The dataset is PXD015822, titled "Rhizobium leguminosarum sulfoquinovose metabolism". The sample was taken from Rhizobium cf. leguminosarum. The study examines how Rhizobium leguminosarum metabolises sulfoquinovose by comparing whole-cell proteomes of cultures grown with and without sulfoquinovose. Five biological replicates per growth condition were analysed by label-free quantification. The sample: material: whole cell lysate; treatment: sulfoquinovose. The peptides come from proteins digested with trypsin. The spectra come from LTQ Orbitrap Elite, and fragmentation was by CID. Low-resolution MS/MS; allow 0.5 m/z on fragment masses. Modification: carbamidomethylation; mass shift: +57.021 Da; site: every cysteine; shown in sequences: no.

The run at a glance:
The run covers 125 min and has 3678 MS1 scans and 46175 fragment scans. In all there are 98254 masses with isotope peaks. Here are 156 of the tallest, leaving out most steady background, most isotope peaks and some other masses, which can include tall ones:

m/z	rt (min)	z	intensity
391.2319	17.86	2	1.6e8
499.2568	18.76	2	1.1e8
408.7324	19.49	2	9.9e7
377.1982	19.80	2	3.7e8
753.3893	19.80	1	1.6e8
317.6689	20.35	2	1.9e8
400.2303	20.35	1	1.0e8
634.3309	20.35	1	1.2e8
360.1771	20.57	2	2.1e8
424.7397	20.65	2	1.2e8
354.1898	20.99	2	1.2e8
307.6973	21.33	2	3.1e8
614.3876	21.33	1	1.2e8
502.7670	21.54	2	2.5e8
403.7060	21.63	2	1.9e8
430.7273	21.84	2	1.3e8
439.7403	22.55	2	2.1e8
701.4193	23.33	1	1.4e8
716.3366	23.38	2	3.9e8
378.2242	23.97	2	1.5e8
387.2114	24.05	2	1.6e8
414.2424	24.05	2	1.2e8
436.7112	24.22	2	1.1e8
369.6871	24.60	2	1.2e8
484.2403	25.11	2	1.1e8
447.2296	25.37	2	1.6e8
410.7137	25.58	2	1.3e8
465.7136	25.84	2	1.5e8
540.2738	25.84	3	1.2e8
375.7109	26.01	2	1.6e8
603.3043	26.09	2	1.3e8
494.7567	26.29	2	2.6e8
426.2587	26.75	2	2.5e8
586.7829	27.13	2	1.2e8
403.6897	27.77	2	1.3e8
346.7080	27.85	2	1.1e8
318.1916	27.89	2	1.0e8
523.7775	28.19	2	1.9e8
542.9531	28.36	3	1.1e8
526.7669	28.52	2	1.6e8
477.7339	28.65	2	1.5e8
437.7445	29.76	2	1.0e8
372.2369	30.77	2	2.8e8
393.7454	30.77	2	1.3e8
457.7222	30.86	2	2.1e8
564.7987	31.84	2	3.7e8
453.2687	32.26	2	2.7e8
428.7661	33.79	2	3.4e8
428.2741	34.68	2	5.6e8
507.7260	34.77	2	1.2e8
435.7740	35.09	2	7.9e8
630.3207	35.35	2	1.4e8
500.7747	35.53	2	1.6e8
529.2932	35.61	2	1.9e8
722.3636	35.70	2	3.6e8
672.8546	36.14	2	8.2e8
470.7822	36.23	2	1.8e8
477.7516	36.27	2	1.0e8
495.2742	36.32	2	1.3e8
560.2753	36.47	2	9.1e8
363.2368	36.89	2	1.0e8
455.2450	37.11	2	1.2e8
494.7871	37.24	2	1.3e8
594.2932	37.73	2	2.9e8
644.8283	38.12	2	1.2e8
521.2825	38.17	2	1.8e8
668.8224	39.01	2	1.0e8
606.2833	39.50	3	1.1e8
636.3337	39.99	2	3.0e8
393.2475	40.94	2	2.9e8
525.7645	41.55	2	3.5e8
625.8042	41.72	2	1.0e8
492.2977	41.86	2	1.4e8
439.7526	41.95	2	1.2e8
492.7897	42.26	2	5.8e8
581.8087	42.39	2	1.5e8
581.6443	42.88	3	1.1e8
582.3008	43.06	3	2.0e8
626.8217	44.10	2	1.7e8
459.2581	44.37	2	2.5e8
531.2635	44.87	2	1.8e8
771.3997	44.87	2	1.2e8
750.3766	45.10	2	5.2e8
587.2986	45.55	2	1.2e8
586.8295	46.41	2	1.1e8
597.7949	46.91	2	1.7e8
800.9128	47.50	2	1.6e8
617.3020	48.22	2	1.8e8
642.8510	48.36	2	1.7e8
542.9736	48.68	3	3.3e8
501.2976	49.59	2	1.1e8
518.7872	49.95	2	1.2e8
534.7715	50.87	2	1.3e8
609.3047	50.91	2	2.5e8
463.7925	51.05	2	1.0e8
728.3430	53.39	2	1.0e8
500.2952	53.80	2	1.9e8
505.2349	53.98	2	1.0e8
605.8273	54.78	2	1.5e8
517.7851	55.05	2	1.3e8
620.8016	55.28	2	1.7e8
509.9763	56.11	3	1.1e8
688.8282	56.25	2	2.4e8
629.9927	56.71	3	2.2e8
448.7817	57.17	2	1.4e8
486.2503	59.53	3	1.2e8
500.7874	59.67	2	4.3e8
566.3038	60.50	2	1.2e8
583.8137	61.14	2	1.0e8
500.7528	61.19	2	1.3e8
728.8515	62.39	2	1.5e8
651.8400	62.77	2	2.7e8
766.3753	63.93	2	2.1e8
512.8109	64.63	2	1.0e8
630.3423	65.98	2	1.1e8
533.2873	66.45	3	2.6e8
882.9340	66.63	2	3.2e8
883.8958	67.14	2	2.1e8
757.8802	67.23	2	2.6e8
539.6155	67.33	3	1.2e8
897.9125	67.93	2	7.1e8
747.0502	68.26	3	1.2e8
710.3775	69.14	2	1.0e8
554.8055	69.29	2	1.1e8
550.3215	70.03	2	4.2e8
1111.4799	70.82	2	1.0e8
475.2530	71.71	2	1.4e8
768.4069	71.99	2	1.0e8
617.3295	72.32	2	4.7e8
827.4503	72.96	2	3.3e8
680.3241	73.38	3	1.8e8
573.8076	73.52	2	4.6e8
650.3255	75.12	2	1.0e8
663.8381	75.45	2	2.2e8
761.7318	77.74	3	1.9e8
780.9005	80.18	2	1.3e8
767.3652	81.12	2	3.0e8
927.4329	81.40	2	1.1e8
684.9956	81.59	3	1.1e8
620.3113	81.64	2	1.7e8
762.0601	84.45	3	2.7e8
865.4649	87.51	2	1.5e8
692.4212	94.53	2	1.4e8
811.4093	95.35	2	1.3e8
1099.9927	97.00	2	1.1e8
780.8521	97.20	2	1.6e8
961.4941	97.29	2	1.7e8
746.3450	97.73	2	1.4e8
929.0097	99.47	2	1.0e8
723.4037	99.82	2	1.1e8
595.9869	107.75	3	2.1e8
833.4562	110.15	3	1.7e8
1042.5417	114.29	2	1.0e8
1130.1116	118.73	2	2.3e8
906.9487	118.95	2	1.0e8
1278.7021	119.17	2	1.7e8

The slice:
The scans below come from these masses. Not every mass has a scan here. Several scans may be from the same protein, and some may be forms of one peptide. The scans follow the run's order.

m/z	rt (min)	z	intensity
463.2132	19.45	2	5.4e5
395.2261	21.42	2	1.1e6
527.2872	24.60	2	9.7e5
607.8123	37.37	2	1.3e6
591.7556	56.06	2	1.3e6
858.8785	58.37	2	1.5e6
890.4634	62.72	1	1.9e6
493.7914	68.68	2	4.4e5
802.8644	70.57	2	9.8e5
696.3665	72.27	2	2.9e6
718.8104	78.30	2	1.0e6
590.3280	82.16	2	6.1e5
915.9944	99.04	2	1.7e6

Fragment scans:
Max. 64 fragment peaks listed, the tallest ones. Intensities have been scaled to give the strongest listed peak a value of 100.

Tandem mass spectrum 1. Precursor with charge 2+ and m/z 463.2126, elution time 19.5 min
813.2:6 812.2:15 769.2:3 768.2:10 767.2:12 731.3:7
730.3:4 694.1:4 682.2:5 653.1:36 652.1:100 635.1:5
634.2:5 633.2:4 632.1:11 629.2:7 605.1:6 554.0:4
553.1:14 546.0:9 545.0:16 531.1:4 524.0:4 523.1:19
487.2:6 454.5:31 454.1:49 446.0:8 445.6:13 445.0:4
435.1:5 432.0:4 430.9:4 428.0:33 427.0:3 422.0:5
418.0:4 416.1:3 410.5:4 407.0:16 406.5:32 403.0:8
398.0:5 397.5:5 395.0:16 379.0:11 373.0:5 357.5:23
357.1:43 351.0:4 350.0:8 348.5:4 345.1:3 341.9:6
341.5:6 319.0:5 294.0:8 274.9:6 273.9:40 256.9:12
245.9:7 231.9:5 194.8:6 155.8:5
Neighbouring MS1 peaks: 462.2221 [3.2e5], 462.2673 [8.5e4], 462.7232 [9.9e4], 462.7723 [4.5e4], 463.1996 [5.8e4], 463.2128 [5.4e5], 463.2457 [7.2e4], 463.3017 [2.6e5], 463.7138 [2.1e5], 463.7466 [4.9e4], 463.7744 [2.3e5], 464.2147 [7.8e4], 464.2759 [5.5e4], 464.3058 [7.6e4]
Interpretation: LCEQYGR
Estimated confidence: near certain
Assigned peaks: 245.9: a2, 273.9: b2, 395.0: y3, 403.0: b3, 406.5: y6 2+, 454.1: precursor-H2O 2+, 523.1: y4, 524.0: y4 13C, 531.1: b4, 634.2: y5-H2O, 652.1: y5, 653.1: y5 13C, 694.1: b5, 812.2: y6, 813.2: y6 13C

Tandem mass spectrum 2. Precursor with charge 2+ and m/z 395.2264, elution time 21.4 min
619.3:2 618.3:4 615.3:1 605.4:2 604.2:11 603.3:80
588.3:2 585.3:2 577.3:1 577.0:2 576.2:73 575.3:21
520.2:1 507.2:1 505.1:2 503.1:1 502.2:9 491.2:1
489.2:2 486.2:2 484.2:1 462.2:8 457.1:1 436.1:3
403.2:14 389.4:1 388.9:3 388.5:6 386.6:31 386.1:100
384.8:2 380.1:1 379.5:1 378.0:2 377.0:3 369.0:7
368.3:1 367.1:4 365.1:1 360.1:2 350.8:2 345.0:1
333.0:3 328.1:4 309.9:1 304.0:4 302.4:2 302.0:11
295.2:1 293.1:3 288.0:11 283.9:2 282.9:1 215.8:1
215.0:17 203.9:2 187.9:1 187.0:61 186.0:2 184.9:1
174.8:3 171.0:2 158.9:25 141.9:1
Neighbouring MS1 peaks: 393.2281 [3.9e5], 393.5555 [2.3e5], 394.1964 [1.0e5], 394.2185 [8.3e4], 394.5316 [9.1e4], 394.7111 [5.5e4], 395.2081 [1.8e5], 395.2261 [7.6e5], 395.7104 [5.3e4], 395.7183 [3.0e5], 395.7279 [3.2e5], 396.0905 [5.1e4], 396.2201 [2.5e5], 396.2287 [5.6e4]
Interpretation: SVTVVER
Estimated confidence: very likely
Assigned peaks: 158.9: a2, 187.0: b2, 288.0: b3, 302.0: y5 2+, 304.0: y2, 369.0: b4-H2O, 386.1: precursor-H2O 2+, 403.2: y3, 502.2: y4, 503.1: y4 13C, 603.3: y5, 604.2: y5 13C

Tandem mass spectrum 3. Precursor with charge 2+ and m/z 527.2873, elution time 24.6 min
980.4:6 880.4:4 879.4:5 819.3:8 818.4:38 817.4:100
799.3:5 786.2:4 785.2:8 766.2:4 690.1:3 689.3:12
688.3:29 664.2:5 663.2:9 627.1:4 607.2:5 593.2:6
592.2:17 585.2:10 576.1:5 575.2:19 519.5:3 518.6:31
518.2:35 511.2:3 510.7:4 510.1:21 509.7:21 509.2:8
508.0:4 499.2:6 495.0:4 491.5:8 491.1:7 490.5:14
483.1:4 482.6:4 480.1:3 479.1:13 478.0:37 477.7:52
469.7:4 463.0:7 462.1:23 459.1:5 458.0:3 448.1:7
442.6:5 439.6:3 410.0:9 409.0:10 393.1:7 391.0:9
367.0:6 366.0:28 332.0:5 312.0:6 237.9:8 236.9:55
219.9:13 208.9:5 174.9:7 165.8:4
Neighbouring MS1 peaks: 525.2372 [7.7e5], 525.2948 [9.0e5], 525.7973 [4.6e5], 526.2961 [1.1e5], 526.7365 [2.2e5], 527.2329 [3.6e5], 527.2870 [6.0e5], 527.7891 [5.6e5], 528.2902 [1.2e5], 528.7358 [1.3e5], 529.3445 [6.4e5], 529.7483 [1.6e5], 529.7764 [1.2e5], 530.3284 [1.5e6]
Interpretation: VHELLATDR
Estimated confidence: near certain
Assigned peaks: 174.9: y1, 208.9: a2, 219.9: b2-NH3, 236.9: b2, 366.0: b3, 367.0: b3 13C, 391.0: y3, 409.0: y7 2+, 462.1: y4, 463.0: y4 13C, 477.7: y8 2+, 518.2: precursor-H2O 2+, 575.2: y5, 576.1: y5 13C, 592.2: b5, 593.2: b5 13C, 663.2: b6, 664.2: b6 13C, 688.3: y6, 689.3: y6 13C, 799.3: y7-H2O, 817.4: y7, 818.4: y7 13C, 879.4: b8

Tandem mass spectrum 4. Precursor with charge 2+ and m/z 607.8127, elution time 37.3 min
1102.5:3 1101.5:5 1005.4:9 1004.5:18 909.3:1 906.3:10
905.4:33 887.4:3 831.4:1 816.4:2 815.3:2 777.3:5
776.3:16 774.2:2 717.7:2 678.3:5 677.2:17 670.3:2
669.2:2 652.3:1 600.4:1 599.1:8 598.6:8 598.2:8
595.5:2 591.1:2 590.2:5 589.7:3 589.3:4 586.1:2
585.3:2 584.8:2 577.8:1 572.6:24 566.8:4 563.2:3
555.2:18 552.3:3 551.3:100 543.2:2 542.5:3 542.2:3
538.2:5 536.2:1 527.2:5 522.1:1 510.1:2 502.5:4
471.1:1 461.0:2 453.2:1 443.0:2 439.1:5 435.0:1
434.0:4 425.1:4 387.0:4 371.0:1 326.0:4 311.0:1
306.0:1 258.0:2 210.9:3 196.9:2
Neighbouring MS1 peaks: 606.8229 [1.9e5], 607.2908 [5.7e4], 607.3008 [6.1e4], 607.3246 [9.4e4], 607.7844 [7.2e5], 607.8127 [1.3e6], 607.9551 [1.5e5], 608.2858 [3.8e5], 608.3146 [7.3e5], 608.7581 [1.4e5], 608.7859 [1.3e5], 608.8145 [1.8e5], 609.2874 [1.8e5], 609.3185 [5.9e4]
Interpretation: IPVEVNEQMR
Estimated confidence: near certain
Assigned peaks: 434.0: y3, 435.0: y3 13C, 439.1: b4, 538.2: b5, 551.3: y9 2+, 563.2: y4, 652.3: b6, 677.2: y5, 678.3: y5 13C, 776.3: y6, 777.3: y6 13C, 887.4: y7-H2O, 905.4: y7, 906.3: y7 13C, 1004.5: y8, 1005.4: y8 13C, 1101.5: y9, 1102.5: y9 13C

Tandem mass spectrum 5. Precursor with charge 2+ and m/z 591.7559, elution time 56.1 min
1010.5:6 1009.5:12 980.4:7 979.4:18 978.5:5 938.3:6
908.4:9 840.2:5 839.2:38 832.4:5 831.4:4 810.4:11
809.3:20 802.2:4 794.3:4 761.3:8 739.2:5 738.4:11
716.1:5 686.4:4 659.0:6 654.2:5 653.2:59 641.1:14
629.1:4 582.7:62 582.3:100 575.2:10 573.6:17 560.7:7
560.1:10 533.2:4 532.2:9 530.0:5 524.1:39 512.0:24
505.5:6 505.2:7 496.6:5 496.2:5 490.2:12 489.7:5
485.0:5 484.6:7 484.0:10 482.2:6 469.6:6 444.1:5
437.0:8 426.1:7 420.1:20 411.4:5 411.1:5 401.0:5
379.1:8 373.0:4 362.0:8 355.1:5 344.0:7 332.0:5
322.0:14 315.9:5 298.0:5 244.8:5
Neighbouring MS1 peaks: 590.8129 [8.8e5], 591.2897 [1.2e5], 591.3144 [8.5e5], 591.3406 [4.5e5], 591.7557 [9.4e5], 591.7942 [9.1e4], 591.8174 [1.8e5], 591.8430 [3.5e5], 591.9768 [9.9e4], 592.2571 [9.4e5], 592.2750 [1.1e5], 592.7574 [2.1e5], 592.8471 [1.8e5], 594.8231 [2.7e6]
Interpretation: EDVWESDFR
Estimated confidence: near certain
Assigned peaks: 315.9: a3, 322.0: y2, 344.0: b3, 420.1: y3-NH3 or y6 2+, 437.0: y3, 469.6: y7 2+, 512.0: b4-H2O, 524.1: y4, 530.0: b4, 582.3: precursor-H2O 2+, 641.1: b5-H2O, 653.2: y5, 654.2: y5 13C, 839.2: y6, 840.2: y6 13C, 938.3: y7

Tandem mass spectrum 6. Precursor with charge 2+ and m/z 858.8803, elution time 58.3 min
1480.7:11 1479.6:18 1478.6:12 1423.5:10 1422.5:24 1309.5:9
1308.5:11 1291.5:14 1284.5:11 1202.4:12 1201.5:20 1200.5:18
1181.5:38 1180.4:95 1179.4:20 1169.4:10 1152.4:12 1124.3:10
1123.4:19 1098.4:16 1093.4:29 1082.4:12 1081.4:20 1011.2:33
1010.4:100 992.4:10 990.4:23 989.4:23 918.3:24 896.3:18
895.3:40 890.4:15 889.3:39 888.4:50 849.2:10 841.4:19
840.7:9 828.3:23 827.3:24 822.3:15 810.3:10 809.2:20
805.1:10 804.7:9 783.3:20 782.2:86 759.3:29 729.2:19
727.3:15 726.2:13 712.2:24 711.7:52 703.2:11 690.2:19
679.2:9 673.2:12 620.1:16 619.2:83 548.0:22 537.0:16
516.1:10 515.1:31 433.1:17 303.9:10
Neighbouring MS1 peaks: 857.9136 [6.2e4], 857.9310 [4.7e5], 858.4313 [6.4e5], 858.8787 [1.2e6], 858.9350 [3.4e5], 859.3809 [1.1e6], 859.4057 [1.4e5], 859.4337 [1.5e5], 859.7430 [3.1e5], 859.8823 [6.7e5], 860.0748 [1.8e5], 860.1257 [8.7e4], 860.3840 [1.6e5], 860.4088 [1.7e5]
Interpretation: YMNQGLDLYADEER
Estimated confidence: near certain
Assigned peaks: 303.9: y2, 433.1: y3, 537.0: b4, 548.0: y4, 619.2: y5, 620.1: y5 13C, 679.2: a6, 690.2: b6-NH3, 711.7: y12 2+, 782.2: y6, 783.3: y6 13C, 805.1: b7-NH3, 822.3: b7, 895.3: y7, 896.3: y7 13C, 918.3: b8-NH3, 992.4: y8-H2O, 1010.4: y8, 1011.2: y8 13C, 1081.4: b9-NH3, 1082.4: b9-NH3 13C, 1098.4: b9, 1123.4: y9, 1124.3: y9 13C, 1152.4: b10-NH3, 1169.4: b10, 1180.4: y10, 1181.5: y10 13C, 1284.5: b11, 1291.5: y11-NH3, 1308.5: y11, 1309.5: y11 13C, 1422.5: y12, 1423.5: y12 13C

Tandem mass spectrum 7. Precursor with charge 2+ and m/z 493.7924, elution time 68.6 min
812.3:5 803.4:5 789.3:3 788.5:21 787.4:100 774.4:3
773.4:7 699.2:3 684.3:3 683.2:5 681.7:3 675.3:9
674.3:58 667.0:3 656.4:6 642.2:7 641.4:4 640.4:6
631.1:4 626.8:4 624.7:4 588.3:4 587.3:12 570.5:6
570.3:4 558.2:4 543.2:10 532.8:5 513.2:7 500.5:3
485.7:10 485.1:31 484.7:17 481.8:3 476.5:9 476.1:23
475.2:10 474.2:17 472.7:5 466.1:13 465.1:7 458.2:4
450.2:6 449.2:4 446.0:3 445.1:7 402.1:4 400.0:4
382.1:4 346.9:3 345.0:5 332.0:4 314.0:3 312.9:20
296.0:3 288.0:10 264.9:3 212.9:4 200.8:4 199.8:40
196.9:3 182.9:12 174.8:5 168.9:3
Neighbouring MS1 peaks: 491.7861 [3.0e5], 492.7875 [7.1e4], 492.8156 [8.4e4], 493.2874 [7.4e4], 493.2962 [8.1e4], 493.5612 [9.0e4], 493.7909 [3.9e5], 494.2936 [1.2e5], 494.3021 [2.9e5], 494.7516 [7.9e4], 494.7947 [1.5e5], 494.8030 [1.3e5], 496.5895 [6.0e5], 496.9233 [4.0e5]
Interpretation: AQLSLWLR
Estimated confidence: near certain
Assigned peaks: 182.9: b2-NH3, 199.8: b2, 288.0: y2, 312.9: b3, 382.1: b4-H2O, 400.0: b4, 474.2: y3, 484.7: precursor-H2O 2+, 513.2: b5, 570.3: y4-NH3, 587.3: y4, 588.3: y4 13C, 674.3: y5, 675.3: y5 13C, 699.2: b6, 787.4: y6, 788.5: y6 13C, 812.3: b7

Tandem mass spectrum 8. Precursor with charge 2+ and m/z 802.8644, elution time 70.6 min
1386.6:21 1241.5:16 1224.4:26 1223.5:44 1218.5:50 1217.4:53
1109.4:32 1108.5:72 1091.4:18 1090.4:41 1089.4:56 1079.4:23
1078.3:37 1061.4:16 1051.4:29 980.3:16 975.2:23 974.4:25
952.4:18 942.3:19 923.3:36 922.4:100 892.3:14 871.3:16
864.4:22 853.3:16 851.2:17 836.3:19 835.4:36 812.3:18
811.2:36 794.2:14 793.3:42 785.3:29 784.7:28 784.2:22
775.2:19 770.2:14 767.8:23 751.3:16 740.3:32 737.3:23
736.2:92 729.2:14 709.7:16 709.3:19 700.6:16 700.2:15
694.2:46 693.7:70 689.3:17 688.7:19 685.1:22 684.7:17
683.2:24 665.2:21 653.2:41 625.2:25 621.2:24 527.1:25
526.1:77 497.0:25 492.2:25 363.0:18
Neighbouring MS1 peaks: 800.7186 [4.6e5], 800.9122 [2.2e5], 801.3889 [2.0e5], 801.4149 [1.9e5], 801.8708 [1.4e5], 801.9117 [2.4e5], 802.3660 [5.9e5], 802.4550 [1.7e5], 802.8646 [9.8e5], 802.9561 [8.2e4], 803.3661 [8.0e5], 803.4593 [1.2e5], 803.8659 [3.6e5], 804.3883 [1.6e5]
Interpretation: FAYDGESVDEFVAR
Estimated confidence: near certain
Assigned peaks: 492.2: y4, 497.0: b4, 526.1: y9 2+ or a5, 621.2: y5, 665.2: b6-H2O, 683.2: b6, 693.7: y12 2+, 729.2: y13 2+, 736.2: y6, 737.3: y6 13C, 770.2: b7, 835.4: y7, 836.3: y7 13C, 851.2: b8-H2O, 922.4: y8, 923.3: y8 13C, 1051.4: y9, 1108.5: y10, 1109.4: y10 13C, 1223.5: y11, 1224.4: y11 13C, 1386.6: y12

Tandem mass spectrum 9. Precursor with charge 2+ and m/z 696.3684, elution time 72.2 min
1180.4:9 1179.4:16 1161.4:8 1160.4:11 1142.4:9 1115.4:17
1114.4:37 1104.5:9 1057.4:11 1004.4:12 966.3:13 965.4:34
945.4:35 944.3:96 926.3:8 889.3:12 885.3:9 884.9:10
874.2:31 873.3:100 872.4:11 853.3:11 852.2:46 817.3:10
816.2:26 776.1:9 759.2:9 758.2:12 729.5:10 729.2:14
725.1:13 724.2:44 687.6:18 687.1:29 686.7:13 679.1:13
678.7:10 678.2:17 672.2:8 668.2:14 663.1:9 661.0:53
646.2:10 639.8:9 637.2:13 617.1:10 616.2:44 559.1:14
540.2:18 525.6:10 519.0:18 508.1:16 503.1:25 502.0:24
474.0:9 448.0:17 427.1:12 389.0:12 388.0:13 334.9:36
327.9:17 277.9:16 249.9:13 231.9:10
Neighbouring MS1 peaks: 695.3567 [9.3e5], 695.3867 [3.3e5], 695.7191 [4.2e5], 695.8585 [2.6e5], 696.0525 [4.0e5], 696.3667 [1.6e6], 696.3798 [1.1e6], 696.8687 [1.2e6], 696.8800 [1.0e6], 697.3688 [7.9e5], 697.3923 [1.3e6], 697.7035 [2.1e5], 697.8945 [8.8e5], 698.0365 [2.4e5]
Interpretation: NYGLAGSIIDGVGR
Estimated confidence: near certain
Assigned peaks: 231.9: y2, 249.9: a2, 277.9: b2, 334.9: b3, 388.0: y4, 448.0: b4, 502.0: b5-NH3, 503.1: y5, 519.0: b5, 559.1: b6-NH3, 616.2: y6, 617.1: y6 13C, 663.1: b7, 687.1: precursor-H2O 2+, 729.2: y7, 758.2: b8-H2O, 776.1: b8, 816.2: y8, 817.3: y8 13C, 873.3: y9, 874.2: y9 13C, 889.3: b9, 926.3: y10-H2O, 944.3: y10, 945.4: y10 13C, 1004.4: b10, 1057.4: y11, 1114.4: y12, 1115.4: y12 13C, 1142.4: b12-H2O, 1160.4: b12, 1161.4: b12 13C

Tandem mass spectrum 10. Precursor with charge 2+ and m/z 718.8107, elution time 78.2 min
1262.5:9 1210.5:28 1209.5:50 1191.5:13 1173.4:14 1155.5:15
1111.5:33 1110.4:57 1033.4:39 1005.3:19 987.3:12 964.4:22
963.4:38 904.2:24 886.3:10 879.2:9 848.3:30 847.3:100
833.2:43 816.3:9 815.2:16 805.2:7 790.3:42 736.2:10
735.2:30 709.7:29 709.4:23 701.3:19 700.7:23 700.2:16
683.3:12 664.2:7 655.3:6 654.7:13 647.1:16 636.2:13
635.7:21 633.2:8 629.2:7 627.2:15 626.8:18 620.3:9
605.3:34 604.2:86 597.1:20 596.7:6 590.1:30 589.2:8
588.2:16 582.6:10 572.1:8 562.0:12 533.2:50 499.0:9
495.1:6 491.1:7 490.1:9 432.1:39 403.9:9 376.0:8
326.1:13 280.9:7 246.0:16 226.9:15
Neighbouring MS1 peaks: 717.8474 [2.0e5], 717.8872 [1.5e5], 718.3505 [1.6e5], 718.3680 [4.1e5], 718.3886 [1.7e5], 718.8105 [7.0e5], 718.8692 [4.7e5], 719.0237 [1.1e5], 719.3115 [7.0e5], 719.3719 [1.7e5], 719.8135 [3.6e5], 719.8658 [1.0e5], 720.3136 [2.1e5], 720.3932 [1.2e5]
Interpretation: GADCWGWATWAR
Estimated confidence: near certain
Assigned peaks: 246.0: y2, 376.0: a4, 403.9: b4, 432.1: y3, 533.2: y4, 562.0: a5, 572.1: b5-H2O, 590.1: b5, 597.1: y9 2+, 604.2: y5, 605.3: y5 13C, 629.2: b6-H2O, 647.1: b6, 654.7: y10 2+, 709.7: precursor-H2O 2+, 790.3: y6, 805.2: a7, 815.2: b7-H2O, 816.3: b7-H2O 13C, 833.2: b7, 847.3: y7, 848.3: y7 13C, 886.3: b8-H2O, 904.2: b8, 987.3: b9-H2O, 1005.3: b9, 1033.4: y8, 1173.4: b10-H2O, 1191.5: b10, 1262.5: b11

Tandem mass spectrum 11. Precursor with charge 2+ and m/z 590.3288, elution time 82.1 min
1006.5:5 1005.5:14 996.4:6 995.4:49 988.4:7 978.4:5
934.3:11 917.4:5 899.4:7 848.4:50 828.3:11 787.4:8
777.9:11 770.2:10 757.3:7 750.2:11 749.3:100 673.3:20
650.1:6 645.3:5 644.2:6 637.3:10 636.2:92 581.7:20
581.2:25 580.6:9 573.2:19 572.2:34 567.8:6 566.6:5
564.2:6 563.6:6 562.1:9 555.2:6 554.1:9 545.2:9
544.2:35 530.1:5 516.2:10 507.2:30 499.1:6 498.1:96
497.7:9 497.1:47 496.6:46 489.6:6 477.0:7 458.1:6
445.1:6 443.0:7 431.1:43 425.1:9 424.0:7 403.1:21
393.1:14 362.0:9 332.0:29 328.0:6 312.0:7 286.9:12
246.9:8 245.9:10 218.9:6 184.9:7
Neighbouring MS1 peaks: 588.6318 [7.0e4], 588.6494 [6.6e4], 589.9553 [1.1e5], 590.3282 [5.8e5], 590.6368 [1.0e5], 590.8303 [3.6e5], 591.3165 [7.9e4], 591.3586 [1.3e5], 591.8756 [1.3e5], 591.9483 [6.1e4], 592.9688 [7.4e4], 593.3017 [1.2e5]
Interpretation: AIFVLENFAR
Estimated confidence: near certain
Assigned peaks: 184.9: b2, 245.9: y2, 332.0: b3, 393.1: y3, 403.1: a4, 425.1: y7 2+, 431.1: b4, 498.1: y8 2+, 507.2: y4, 516.2: a5, 544.2: b5, 545.2: b5 13C, 581.2: precursor-H2O 2+, 636.2: y5, 637.3: y5 13C, 673.3: b6, 749.3: y6, 750.2: y6 13C, 770.2: b7-NH3, 787.4: b7, 848.4: y7, 917.4: b8-NH3, 934.3: b8, 978.4: y8-NH3, 988.4: b9-NH3, 995.4: y8, 996.4: y8 13C, 1005.5: b9, 1006.5: b9 13C

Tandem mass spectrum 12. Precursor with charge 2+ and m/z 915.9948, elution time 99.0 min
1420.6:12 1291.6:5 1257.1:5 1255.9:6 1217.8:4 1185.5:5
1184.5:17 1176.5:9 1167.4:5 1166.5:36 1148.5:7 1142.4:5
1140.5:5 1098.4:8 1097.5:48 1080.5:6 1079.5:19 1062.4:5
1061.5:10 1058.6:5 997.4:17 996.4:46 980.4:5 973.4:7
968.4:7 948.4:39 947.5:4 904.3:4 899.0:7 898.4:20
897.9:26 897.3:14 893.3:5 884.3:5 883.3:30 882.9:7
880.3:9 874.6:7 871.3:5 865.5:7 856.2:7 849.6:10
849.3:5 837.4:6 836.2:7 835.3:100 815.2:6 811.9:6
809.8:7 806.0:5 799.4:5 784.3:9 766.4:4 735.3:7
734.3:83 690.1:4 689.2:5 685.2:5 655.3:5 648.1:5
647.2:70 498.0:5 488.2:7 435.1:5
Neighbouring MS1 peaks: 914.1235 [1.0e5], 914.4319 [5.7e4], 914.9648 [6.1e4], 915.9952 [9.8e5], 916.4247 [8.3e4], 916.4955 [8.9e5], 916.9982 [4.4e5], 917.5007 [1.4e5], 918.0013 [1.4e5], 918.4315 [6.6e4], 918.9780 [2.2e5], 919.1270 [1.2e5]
Interpretation: VIVVEDDLITSPDFLR
Estimated confidence: near certain
Assigned peaks: 435.1: y3, 647.2: y5, 648.1: y5 13C, 655.3: b6, 734.3: y6, 735.3: y6 13C, 809.8: y14 2+, 835.3: y7, 836.2: y7 13C, 883.3: b8, 884.3: b8 13C, 948.4: y8, 996.4: b9, 997.4: b9 13C, 1061.5: y9, 1062.4: y9 13C, 1079.5: b10-H2O, 1080.5: b10-H2O 13C, 1097.5: b10, 1098.4: b10 13C, 1166.5: b11-H2O, 1167.4: b11-H2O 13C, 1176.5: y10, 1184.5: b11, 1185.5: b11 13C, 1291.6: y11, 1420.6: y12

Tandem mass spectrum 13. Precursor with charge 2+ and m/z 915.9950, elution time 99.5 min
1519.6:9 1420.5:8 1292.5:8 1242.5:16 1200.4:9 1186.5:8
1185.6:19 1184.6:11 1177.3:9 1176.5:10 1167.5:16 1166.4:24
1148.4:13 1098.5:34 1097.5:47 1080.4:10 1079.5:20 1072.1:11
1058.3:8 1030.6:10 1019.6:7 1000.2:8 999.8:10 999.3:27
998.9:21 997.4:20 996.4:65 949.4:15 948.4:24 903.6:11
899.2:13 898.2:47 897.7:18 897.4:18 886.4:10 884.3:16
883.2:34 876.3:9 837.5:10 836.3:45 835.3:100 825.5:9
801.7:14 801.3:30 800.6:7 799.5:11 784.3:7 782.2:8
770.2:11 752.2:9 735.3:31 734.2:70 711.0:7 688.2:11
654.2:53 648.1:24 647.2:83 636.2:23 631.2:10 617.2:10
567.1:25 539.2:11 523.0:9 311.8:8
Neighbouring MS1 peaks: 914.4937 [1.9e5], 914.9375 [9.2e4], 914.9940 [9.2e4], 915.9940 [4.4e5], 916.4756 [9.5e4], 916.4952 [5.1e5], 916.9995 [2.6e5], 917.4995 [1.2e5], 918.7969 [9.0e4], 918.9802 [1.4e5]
The same precursor as scan 12. The peaks in common include that scan's b10, b11, y5, y6, y7, y8, y10 and y12.
Interpretation: VIVVEDDLITSPDFLR
Estimated confidence: near certain
Assigned peaks: 647.2: y5, 648.1: y5 13C, 711.0: y12 2+, 734.2: y6, 735.3: y6 13C, 752.2: b7-H2O, 770.2: b7, 835.3: y7, 836.3: y7 13C, 883.2: b8, 884.3: b8 13C, 948.4: y8, 949.4: y8 13C, 996.4: b9, 997.4: b9 13C, 1079.5: b10-H2O, 1080.4: b10-H2O 13C, 1097.5: b10, 1098.5: b10 13C, 1166.4: b11-H2O, 1167.5: b11-H2O 13C, 1176.5: y10, 1184.6: b11, 1420.5: y12, 1519.6: y13

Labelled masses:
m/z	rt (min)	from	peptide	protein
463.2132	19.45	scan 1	LCEQYGR	Glycosyl transferase (A0A1L3ZBW4)
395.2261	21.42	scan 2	SVTVVER	Glycosyl transferase (A0A1L3ZBW4)
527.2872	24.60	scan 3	VHELLATDR	DUF1402 family protein (A0A179BSH6)
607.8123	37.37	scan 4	IPVEVNEQMR	Glycosyl transferase (A0A1L3ZBW4)
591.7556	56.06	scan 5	EDVWESDFR	DUF1402 family protein (A0A179BSH6)
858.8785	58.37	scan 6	YMNQGLDLYADEER	Glycosyl transferase (A0A1L3ZBW4)
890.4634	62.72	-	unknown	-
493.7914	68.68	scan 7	AQLSLWLR	Long-chain-fatty-acid--CoA ligase (A0A154IS79)
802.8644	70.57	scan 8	FAYDGESVDEFVAR	DUF1402 family protein (A0A179BSH6)
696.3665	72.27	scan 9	NYGLAGSIIDGVGR	Glycosyl transferase (A0A1L3ZBW4)
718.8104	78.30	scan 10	GADCWGWATWAR	Glycosyl transferase (A0A1L3ZBW4)
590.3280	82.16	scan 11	AIFVLENFAR	Long-chain-fatty-acid--CoA ligase (A0A154IS79)
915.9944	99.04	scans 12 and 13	VIVVEDDLITSPDFLR	Glycosyl transferase (A0A1L3ZBW4)

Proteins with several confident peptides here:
- Scans 1, 2, 4, 6, 9, 10, 12 and 13: 7 peptides of Glycosyl transferase (BMW22_17555, A0A1L3ZBW4, Rhizobium leguminosarum). These scans cover residues 66-72, 75-125, 149-160 and 263-272 of its 311 residues.
- Scans 3, 5 and 8: 3 peptides of DUF1402 family protein (A4U53_21385, A0A179BSH6, Rhizobium leguminosarum). These scans cover residues 60-68, 123-136 and 156-164 of its 315 residues.
- Scans 7 and 11: 2 peptides of Long-chain-fatty-acid--CoA ligase (A4A59_35700, A0A154IS79, Rhizobium leguminosarum). These scans cover residues 135-144 and 246-253 of its 566 residues.